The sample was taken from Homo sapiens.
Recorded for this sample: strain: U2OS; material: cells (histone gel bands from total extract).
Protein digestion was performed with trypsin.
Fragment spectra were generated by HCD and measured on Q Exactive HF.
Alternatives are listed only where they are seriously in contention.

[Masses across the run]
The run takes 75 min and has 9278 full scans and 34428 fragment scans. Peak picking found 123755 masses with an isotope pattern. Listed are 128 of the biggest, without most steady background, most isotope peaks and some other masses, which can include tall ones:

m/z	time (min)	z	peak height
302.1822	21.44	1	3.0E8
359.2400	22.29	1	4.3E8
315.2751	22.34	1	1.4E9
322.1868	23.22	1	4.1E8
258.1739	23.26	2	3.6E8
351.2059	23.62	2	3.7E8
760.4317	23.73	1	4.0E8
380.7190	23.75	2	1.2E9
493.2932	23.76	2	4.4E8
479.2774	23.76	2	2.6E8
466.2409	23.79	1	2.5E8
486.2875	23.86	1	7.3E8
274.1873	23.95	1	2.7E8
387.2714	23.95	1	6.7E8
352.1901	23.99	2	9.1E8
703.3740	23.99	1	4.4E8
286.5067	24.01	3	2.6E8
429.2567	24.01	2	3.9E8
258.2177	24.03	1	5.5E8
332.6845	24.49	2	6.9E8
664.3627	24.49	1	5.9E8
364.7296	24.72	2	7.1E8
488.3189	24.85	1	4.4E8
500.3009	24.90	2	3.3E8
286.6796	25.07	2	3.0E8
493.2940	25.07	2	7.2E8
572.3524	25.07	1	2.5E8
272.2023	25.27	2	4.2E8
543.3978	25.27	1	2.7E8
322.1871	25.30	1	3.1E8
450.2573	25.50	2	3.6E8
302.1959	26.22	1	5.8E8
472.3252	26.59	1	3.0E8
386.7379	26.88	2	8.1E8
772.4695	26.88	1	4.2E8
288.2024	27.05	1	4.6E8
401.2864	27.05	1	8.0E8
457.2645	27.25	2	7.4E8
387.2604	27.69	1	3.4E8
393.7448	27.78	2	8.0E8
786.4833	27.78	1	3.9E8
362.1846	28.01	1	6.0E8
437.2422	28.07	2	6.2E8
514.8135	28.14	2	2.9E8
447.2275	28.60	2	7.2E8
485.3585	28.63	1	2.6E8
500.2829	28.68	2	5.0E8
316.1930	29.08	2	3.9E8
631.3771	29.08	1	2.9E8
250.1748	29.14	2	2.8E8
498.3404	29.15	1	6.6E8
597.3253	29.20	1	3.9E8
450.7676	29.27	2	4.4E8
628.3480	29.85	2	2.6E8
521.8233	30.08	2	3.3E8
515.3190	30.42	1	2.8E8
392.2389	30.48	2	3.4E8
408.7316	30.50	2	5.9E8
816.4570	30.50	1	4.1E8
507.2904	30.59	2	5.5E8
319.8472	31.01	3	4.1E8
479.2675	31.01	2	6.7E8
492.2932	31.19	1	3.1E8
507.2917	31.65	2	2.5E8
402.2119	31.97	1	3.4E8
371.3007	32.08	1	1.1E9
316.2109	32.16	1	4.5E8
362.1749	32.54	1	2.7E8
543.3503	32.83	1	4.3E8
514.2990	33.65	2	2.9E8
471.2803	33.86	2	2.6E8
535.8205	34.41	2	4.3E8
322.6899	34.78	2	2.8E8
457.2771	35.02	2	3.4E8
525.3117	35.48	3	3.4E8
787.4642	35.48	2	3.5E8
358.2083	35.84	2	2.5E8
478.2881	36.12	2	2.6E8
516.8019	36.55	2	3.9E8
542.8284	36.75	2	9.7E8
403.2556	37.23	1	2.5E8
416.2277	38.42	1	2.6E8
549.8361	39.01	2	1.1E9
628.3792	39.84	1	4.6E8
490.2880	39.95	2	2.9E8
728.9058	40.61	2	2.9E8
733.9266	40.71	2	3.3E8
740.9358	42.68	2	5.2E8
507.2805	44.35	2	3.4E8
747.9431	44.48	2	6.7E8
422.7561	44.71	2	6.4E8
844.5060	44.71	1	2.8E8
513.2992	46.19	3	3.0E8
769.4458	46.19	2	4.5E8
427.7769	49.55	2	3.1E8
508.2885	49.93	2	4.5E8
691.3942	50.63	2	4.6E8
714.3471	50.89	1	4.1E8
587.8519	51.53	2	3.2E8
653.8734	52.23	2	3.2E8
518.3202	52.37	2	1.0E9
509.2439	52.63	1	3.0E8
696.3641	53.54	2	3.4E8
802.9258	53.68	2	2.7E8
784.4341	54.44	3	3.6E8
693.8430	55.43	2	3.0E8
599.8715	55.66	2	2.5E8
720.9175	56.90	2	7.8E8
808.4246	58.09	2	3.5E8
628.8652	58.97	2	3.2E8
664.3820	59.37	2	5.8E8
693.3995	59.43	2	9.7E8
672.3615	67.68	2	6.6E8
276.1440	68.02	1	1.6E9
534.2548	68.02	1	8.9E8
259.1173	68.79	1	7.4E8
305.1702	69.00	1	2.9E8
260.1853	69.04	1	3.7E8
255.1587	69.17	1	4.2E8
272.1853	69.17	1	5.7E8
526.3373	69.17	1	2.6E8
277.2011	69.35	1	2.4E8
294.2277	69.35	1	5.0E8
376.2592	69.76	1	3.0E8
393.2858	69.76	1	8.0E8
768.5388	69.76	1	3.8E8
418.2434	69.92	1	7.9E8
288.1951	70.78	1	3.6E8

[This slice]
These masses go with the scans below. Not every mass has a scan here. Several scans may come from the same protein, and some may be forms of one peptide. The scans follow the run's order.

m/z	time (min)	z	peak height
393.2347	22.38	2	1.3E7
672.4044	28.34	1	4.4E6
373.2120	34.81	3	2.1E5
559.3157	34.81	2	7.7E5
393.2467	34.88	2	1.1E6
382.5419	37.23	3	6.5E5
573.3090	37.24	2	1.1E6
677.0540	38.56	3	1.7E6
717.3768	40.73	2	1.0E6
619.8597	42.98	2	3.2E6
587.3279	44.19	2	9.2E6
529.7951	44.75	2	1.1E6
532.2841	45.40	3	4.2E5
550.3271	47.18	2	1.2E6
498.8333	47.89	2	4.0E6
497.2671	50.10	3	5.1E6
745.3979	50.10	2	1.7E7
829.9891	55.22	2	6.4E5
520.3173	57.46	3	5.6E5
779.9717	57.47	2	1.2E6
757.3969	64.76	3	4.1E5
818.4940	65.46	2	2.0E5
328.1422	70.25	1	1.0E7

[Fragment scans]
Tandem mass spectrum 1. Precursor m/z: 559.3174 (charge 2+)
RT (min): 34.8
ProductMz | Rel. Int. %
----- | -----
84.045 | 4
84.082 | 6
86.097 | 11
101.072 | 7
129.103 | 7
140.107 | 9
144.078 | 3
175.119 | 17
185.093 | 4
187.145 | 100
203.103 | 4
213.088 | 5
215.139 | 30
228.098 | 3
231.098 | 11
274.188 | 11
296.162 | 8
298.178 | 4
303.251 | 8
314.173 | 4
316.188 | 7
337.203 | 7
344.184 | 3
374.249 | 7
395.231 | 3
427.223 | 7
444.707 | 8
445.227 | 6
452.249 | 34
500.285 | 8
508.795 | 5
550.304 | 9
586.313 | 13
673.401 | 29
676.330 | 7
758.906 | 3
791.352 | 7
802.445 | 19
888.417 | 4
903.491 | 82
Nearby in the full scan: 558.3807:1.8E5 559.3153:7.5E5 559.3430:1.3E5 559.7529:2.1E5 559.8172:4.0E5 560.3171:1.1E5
Peptide: TITELGEKAR - fairly high
Peak annotations:
187.15,a(2)
903.49,y(8)
452.25,y(8)++
215.14,b(2)
673.40,y(6)
802.45,y(7)
175.12,y(1)
231.10,internal-TE
86.10,immonium L/I
550.30,p-H2O++
316.19,b(3)
337.20,y(6)++
427.22,b(4)-H2O
374.25,y(3)
84.08,immonium K-NH3
445.23,b(4)
213.09,internal-TE-H2O
508.80,y(9)++
203.10,internal-TE-CO
298.18,b(3)-H2O
84.05,immonium E-H2O
344.18,internal-ITE

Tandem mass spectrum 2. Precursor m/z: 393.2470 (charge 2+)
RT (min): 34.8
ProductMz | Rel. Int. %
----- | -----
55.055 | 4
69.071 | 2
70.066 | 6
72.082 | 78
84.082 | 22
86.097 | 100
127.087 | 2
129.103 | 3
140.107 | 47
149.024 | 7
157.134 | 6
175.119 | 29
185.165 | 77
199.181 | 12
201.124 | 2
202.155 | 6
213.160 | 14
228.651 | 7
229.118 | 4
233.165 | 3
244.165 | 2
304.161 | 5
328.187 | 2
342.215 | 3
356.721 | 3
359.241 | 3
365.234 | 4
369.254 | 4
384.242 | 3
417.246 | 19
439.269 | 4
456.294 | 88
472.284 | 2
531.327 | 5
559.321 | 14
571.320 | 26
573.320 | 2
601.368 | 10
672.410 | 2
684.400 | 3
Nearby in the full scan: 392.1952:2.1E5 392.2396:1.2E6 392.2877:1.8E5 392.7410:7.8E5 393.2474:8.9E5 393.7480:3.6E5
Peptide: LLAALER - medium; alternatively LIAELAR - very low
The fragments do not clearly separate these candidates.
Peak annotations for the leading candidate:
86.10,immonium L/I
175.12,y(1)
417.25,y(3)
559.32,y(5)
199.18,a(2)
304.16,y(2)
369.25,b(4)
384.24,p-H2O++
672.41,y(6)

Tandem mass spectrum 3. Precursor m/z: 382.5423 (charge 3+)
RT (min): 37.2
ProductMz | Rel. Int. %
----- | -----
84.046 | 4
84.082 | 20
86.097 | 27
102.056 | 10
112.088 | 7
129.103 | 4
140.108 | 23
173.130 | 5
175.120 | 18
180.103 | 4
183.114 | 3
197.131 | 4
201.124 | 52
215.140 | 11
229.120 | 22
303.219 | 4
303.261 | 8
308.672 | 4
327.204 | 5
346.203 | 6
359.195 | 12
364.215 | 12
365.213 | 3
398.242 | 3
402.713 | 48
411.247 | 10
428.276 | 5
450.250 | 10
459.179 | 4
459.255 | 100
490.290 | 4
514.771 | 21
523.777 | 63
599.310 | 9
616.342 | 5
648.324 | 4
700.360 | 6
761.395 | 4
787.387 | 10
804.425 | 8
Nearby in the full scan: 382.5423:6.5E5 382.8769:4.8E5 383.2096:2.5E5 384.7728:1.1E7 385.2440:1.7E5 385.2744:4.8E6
Peptide: VELSTGMPRR - high
Peak annotations:
459.26,y(8)++
523.78,y(9)++
201.12,a(2)
402.71,y(7)++
86.10,immonium L/I
229.12,b(2)
514.77,y(9)-H2O++
175.12,y(1)
359.20,y(6)++
102.06,immonium E
787.39,y(7)-NH3
411.25,y(3)-NH3
450.25,y(8)-H2O++
599.31,y(5)-NH3
804.43,y(7)
112.09,immonium R-NH3
700.36,y(6)-NH3
428.28,y(3)
616.34,y(5)
84.05,immonium E-H2O
308.67,y(5)++

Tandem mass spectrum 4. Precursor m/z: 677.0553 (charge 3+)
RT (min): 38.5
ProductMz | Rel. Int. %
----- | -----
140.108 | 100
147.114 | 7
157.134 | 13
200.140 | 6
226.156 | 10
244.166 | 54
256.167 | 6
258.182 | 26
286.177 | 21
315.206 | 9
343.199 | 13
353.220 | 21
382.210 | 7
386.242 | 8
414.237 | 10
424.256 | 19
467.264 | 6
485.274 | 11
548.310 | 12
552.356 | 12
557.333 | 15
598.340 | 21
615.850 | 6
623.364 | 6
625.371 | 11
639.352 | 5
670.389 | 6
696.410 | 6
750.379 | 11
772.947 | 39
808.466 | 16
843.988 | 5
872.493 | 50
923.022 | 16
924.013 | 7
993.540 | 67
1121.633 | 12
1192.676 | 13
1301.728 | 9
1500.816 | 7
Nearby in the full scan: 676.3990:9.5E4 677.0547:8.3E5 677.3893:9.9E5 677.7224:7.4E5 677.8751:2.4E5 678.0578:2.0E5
Peptide: K[Propionyl]TGAAPAK[Propionyl]AKPAEAPAAAAPK - fairly high
Peak annotations:
993.54,y(11)
244.17,y(2)
872.49,y(19)++
772.95,y(16)++
258.18,a(2)
286.18,b(2)
353.22,internal-PAK[Propionyl]
424.26,internal-APAK[Propionyl]
923.02,y(20)++
808.47,y(17)++
343.20,b(3)
157.13,a(1)
1192.68,y(13)
1121.63,y(12)
552.36,internal-PAK[Propionyl]AK
625.37,y(7)
485.27,b(5)
414.24,b(4)
226.16,y(2)-H2O
315.21,y(3)
386.24,y(4)
382.21,internal-PAAAA
147.11,y(1)
256.17,internal-AK[Propionyl]
467.26,b(5)-H2O
696.41,y(8)
200.14,internal-AK
843.99,y(18)++

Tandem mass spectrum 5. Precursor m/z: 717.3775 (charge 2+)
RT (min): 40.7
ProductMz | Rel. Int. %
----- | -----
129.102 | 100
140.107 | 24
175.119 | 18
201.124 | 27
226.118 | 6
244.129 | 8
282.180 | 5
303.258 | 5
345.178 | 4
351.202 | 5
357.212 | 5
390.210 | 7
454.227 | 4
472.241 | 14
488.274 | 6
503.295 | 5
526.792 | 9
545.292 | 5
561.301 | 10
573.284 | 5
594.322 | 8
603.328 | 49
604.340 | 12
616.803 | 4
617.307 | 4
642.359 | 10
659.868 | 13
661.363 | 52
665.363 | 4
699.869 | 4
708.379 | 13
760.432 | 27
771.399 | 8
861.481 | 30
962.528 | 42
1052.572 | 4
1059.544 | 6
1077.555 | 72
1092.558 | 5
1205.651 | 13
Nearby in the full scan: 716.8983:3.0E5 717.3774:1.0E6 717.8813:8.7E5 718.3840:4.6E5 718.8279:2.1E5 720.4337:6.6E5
Peptide: DIKDTTVGTLSQR - fairly high
Peak annotations:
1077.56,y(10)
661.36,y(6)
603.33,y(11)++
962.53,y(9)
861.48,y(8)
760.43,y(7)
201.12,a(2)
175.12,y(1)
472.24,b(4)
1205.65,y(11)
708.38,p-H2O++
659.87,y(12)++
604.34,y(5)
594.32,y(11)-H2O++
244.13,internal-KD
390.21,y(3)
1059.54,y(10)-H2O
545.29,a(5)
503.30,y(4)
357.21,b(3)
573.28,b(5)
454.23,b(4)-H2O
345.18,internal-KDT

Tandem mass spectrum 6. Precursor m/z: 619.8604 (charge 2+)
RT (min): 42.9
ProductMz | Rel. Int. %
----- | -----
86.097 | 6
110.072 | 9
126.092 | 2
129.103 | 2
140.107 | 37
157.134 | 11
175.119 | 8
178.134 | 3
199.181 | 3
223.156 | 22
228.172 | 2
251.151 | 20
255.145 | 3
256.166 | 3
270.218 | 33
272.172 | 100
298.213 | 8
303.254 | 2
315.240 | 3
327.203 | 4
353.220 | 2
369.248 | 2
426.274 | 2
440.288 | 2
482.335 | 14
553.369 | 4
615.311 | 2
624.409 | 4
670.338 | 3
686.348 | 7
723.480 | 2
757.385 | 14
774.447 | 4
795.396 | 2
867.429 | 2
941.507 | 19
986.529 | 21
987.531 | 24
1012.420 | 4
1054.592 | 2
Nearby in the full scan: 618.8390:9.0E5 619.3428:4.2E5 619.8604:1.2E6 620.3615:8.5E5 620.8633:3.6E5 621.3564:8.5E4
Peptide: K[Propionyl]IK[Propionyl]AAVEDPR - fairly high
Peak annotations:
272.17,y(2)
270.22,a(2)
941.51,y(8)
757.39,y(7)
482.34,b(3)
157.13,a(1)
175.12,y(1)
298.21,b(2)
686.35,y(6)
86.10,immonium L/I
327.20,internal-K[Propionyl]AA
553.37,b(4)
624.41,b(5)
255.15,y(2)-NH3
256.17,internal-K[Propionyl]A
1054.59,y(9)
615.31,y(5)
426.27,internal-K[Propionyl]AAV
440.29,internal-IK[Propionyl]AA
723.48,b(6)
369.25,internal-IK[Propionyl]A
228.17,internal-K[Propionyl]A-CO

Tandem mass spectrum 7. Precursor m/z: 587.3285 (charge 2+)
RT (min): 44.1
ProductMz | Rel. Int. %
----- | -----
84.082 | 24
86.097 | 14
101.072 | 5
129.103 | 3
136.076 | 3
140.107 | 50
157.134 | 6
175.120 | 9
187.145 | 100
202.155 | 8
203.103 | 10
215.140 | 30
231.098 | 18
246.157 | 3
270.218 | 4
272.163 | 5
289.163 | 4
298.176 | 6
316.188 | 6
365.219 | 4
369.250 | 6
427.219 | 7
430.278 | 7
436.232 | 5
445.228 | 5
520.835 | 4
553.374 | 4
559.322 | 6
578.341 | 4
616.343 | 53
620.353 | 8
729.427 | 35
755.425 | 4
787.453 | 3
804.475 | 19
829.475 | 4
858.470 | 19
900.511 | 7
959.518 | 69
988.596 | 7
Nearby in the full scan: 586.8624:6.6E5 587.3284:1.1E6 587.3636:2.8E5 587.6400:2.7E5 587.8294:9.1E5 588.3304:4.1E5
Compared with scan 1, the neutral mass is about 56.02 Da heavier. The peaks in common include scan 1's b(2), b(3), b(4) and y(1). Shifted by that mass, divided by the ion's charge: scan 1's y(3) to 430.28, y(6) to 729.43, y(6)++ to 365.22, y(7) to 858.47, y(8) to 959.52.
Peptide: TITELGEK[Propionyl]AR - fairly high
Peak annotations:
187.15,a(2)
959.52,y(8)
616.34,y(5)
729.43,y(6)
215.14,b(2)
858.47,y(7)
231.10,internal-TE
86.10,immonium L/I
203.10,internal-TE-CO
175.12,y(1)
427.22,b(4)-H2O
430.28,y(3)
316.19,b(3)
559.32,y(4)
298.18,b(3)-H2O
445.23,b(4)
365.22,y(6)++
246.16,y(2)

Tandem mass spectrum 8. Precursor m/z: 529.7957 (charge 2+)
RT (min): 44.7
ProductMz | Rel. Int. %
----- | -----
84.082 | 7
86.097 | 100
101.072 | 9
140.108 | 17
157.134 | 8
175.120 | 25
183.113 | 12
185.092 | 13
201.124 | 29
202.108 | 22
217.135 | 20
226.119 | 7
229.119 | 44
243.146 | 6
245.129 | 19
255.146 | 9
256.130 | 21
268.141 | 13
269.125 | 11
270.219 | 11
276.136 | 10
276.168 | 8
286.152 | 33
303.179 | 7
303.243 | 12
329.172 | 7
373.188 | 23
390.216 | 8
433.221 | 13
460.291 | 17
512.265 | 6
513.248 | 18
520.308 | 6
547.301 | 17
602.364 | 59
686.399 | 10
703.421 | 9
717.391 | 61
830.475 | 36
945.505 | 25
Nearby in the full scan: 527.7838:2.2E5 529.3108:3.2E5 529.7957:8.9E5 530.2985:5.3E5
Peptide: LDLDAAK[Propionyl]TR - fairly high
Peak annotations:
86.10,immonium L/I
717.39,y(6)
602.36,y(5)
229.12,b(2)
830.48,y(7)
201.12,a(2)
175.12,y(1)
945.51,y(8)
460.29,y(3)
276.17,y(2)

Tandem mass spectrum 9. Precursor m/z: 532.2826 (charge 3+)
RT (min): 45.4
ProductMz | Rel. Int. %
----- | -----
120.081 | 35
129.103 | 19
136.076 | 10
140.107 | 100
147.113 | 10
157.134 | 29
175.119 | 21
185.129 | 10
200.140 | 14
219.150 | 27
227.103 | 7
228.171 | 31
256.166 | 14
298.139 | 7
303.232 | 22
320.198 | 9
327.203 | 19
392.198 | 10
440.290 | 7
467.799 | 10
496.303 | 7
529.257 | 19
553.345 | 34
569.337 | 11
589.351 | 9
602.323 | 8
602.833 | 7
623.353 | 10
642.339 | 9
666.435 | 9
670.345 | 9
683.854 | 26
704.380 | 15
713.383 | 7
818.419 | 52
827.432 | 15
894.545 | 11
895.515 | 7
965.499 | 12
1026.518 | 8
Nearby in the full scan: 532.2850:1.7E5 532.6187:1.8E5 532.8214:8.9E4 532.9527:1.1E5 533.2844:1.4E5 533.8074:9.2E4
Peptide: K[Propionyl]AALEAQNALHNMK - medium; alternatively [Propionyl]-KAALEAQNALHNMK - very low
The doubt is over which residue is modified.
Peak annotations for the leading candidate:
228.17,a(2)
157.13,a(1)
129.10,y(1)-H2O
529.26,y(4)
327.20,b(3)
827.43,y(7)
256.17,b(2)
569.34,b(5)
392.20,y(3)
147.11,y(1)
642.34,y(5)
670.35,y(12)++
1026.52,y(9)
602.32,b(11)++
440.29,b(4)
713.38,y(6)

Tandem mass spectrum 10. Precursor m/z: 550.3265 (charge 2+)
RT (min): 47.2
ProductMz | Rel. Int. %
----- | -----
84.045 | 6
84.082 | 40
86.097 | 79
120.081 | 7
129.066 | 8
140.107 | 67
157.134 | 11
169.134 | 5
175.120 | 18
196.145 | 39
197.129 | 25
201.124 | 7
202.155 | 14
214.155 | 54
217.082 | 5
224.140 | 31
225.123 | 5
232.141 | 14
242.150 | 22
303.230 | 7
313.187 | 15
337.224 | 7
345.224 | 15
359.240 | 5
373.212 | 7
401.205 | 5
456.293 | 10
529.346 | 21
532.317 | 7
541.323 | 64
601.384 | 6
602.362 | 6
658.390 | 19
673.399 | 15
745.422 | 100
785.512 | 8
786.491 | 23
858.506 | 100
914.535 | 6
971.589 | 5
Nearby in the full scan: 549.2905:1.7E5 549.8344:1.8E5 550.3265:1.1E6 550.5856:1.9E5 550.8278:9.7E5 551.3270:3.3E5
Peptide: QIISEK[Propionyl]LGR - fairly high
Peak annotations:
745.42,y(6)
858.51,y(7)
86.10,immonium L/I
541.32,p-H2O++
214.16,a(2)
224.14,b(2)-H2O
242.15,b(2)
529.35,y(4)
658.39,y(5)
175.12,y(1)
345.22,y(3)
232.14,y(2)
337.22,b(3)-H2O
373.21,y(6)++
201.12,internal-IS
84.05,immonium E-H2O
217.08,internal-SE
971.59,y(8)
225.12,b(2)-NH3
401.21,internal-SEK[Propionyl]

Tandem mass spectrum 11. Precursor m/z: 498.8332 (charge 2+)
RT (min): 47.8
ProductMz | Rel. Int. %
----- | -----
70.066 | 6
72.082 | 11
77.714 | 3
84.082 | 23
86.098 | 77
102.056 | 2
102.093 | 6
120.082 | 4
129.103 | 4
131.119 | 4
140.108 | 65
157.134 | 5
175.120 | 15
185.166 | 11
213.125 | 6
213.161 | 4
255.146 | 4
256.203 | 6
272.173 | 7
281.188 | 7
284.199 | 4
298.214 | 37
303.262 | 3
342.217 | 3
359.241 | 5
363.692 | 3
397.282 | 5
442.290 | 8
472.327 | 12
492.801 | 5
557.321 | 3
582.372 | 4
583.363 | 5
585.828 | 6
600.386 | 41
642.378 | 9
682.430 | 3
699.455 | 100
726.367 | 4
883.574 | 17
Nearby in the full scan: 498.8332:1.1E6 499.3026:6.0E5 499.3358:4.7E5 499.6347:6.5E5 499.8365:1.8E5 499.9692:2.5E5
Peptide: LK[Propionyl]VQLK[Propionyl]R - fairly high
Peak annotations:
699.46,y(5)
86.10,immonium L/I
600.39,y(4)
298.21,b(2)
883.57,y(6)
175.12,y(1)
472.33,y(3)
72.08,immonium V
442.29,y(6)++
281.19,b(2)-NH3
256.20,internal-K[Propionyl]V-CO
359.24,y(2)
583.36,y(4)-NH3
397.28,b(3)
582.37,y(4)-H2O
284.20,internal-K[Propionyl]V
682.43,y(5)-NH3
342.22,y(2)-NH3

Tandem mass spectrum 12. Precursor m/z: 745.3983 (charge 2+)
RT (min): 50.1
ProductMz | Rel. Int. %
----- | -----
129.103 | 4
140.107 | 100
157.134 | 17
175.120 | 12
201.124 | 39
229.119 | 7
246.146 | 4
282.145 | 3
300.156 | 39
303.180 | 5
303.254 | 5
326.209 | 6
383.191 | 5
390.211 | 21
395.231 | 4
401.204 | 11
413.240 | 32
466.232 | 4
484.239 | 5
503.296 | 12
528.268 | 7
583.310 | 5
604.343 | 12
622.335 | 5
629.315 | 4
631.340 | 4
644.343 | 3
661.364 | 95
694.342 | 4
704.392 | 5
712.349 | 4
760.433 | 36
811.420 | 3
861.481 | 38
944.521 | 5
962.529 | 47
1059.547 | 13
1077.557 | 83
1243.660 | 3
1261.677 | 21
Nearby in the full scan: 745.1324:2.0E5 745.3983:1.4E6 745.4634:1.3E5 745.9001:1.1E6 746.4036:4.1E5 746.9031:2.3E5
Relative to scan 5, the neutral mass is about 56.04 Da heavier. Recurring here: scan 5's y(3), y(4), y(5), y(6), y(7), y(8), y(9) and y(10). Shifted by that mass, divided by the ion's charge: that scan's b(5) to 629.32, y(11) to 1261.68, y(11)++ to 631.34.
Peptide: DIK[Propionyl]DTTVGTLSQR - fairly high
Peak annotations:
661.36,y(6)
1077.56,y(10)
962.53,y(9)
201.12,a(2)
300.16,internal-K[Propionyl]D
861.48,y(8)
760.43,y(7)
413.24,b(3)
1261.68,y(11)
390.21,y(3)
1059.55,y(10)-H2O
175.12,y(1)
503.30,y(4)
604.34,y(5)
401.20,internal-K[Propionyl]DT
229.12,b(2)
528.27,b(4)
944.52,y(9)-H2O
622.34,y(11)-H2O++
303.18,y(2)
383.19,internal-K[Propionyl]DT-H2O
712.35,b(6)-H2O
395.23,b(3)-H2O
629.32,b(5)
631.34,y(11)++
811.42,b(7)-H2O
644.34,y(6)-NH3
1243.66,y(11)-H2O

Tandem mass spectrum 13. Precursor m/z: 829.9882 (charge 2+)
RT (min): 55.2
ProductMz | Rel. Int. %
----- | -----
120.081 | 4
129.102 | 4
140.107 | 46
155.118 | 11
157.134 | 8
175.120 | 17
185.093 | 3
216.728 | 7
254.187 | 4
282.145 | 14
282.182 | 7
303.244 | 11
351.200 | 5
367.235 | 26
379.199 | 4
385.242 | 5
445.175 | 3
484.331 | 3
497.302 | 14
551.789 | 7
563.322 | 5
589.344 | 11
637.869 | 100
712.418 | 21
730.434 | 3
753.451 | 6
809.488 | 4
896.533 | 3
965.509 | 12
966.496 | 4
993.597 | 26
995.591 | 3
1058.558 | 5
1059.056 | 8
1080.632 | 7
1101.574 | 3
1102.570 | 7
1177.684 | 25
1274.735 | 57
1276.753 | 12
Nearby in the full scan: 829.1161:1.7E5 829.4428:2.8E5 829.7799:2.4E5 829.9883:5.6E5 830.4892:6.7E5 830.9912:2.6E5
Peptide: ISK[Propionyl]PPSPK[Propionyl]PMPVIR - fairly high
Peak annotations:
637.87,y(11)++
1274.74,y(11)
993.60,y(8)
367.24,b(3)-H2O
1177.68,y(10)
712.42,y(6)
175.12,y(1)
282.15,internal-PPS
497.30,y(8)++
589.34,y(10)++
282.18,internal-K[Propionyl]P
1080.63,y(9)
385.24,b(3)
563.32,internal-PPSPK[Propionyl]
254.19,internal-K[Propionyl]P-CO
379.20,internal-PPSP
185.09,internal-PS
484.33,y(4)
896.53,y(7)

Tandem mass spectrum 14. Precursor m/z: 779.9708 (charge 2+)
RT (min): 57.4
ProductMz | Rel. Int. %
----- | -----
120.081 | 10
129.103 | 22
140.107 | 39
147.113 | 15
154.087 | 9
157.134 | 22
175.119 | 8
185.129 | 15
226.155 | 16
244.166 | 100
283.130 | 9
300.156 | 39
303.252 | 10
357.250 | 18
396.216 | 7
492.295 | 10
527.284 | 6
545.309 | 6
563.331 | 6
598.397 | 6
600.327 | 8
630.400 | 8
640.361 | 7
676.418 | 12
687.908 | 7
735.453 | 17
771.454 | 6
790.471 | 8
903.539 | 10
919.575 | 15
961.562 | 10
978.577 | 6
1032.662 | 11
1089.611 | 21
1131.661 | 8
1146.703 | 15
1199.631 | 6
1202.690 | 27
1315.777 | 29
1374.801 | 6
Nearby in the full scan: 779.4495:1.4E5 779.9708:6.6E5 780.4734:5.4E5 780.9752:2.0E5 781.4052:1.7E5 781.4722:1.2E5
Peptide: ALDLNLK[Propionyl]HQILPK - fairly high
Peak annotations:
244.17,y(2)
300.16,b(3)
1315.78,b(11)
1202.69,b(10)
129.10,y(1)-H2O
157.13,a(2)
1089.61,b(9)
357.25,y(3)
735.45,y(6)
226.16,y(2)-H2O
185.13,b(2)
1146.70,y(9)
147.11,y(1)
919.58,y(7)
1032.66,y(8)
492.30,internal-HQIL
961.56,b(8)
630.40,y(10)++
687.91,y(11)++
640.36,b(6)
598.40,y(5)
771.45,p-NH3++
563.33,internal-LK[Propionyl]HQ
527.28,b(5)
545.31,b(9)++
1374.80,y(11)

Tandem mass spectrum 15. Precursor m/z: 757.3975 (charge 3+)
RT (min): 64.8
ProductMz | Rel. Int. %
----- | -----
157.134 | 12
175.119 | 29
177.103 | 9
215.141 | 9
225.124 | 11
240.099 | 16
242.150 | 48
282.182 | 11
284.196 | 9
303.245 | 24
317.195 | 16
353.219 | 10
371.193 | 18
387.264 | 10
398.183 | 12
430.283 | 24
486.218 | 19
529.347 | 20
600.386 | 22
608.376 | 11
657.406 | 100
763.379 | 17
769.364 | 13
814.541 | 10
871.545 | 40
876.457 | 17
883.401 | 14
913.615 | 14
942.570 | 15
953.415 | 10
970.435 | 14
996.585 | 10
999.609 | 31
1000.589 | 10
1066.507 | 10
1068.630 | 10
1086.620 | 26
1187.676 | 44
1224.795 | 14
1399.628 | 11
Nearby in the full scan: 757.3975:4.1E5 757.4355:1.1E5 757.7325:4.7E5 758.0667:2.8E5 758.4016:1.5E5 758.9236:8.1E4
Peptide: GK[Propionyl]EDPWNSITSGALTGAVLAAR - fairly high
Peak annotations:
657.41,y(7)
242.15,b(2)
1187.68,y(13)
871.55,y(9)
999.61,y(11)
175.12,y(1)
1086.62,y(12)
430.28,y(4)
600.39,y(6)
529.35,y(5)
486.22,b(4)
371.19,b(3)
317.20,y(3)
942.57,y(10)
970.44,b(8)
883.40,b(7)
769.36,b(6)
398.18,internal-PWN
1399.63,b(13)
225.12,b(2)-NH3
953.42,b(8)-NH3
1068.63,y(12)-H2O
215.14,internal-IT
284.20,internal-AVL

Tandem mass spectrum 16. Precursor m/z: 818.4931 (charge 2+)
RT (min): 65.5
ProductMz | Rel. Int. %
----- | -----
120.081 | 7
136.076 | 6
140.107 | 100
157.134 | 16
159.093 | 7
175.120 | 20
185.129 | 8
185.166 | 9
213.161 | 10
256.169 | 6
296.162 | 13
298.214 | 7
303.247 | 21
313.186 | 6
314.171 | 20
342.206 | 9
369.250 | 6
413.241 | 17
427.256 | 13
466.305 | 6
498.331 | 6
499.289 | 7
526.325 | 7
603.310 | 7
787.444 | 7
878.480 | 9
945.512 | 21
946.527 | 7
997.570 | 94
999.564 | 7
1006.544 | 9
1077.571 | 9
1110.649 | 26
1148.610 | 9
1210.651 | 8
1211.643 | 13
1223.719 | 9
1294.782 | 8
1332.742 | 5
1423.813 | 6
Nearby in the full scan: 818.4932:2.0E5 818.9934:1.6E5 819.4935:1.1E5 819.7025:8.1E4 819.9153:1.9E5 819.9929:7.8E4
Peptide: VLEALLPLK[Propionyl]GLEER - fairly high
Peak annotations:
997.57,y(8)
1110.65,y(9)
175.12,y(1)
314.17,internal-LEA
413.24,b(4)
157.13,internal-AL-CO
427.26,internal-LEAL
296.16,internal-LEA-H2O
213.16,b(2)
1223.72,y(10)
185.17,a(2)
342.21,b(3)
1294.78,y(11)
185.13,internal-AL
603.31,y(5)
298.21,internal-LK[Propionyl]
526.33,b(5)
787.44,y(6)
499.29,y(8)++
1423.81,y(12)
498.33,a(5)

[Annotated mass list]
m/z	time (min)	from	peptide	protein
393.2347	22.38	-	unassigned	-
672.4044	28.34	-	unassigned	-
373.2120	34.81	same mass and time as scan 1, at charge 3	TITELGEKAR	DLST
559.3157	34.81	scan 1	TITELGEKAR	DLST
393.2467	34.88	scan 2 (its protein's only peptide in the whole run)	LLAALER (uncertain)	PTH2, if the peptide is right (rests on one peptide)
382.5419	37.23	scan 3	VELSTGMPRR	SRSF7
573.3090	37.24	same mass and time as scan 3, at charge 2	VELSTGMPRR	SRSF7
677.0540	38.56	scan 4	K[Propionyl]TGAAPAK[Propionyl]AKPAEAPAAAAPK	DLST
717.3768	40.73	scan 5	DIKDTTVGTLSQR	PSMD7
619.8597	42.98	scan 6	K[Propionyl]IK[Propionyl]AAVEDPR	DLST
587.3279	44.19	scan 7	TITELGEK[Propionyl]AR	DLST
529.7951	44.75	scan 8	LDLDAAK[Propionyl]TR	SH3GLB1
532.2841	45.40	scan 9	K[Propionyl]AALEAQNALHNMK (site uncertain)	CELF1
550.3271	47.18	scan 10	QIISEK[Propionyl]LGR	ARFIP1
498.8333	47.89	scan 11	LK[Propionyl]VQLK[Propionyl]R	CELF1 (or a close relative)
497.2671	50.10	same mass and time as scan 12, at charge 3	DIK[Propionyl]DTTVGTLSQR	PSMD7
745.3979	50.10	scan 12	DIK[Propionyl]DTTVGTLSQR	PSMD7
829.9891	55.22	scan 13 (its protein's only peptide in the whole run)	ISK[Propionyl]PPSPK[Propionyl]PMPVIR	TUFT1 (rests on one peptide)
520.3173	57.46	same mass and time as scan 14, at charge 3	ALDLNLK[Propionyl]HQILPK	UQCRB
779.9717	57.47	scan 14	ALDLNLK[Propionyl]HQILPK	UQCRB
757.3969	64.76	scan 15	GK[Propionyl]EDPWNSITSGALTGAVLAAR	TIMM17B
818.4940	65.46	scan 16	VLEALLPLK[Propionyl]GLEER	FASN
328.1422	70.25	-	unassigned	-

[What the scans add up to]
- Scans 1, 4, 6 and 7: 3 peptides of Dihydrolipoyllysine-residue succinyltransferase component of 2-oxoglutarate dehydrogenase complex, mitochondrial (DLST, P36957). These scans cover residues 145-165, 346-355 and 438-447 of its 453 residues.
- Scans 9 and 11: 2 peptides of CUGBP Elav-like family member 1 (CELF1, Q92879). These scans cover residues 70-83 and 472-478 of its 486 residues. 1 of the peptides could also come from a close relative.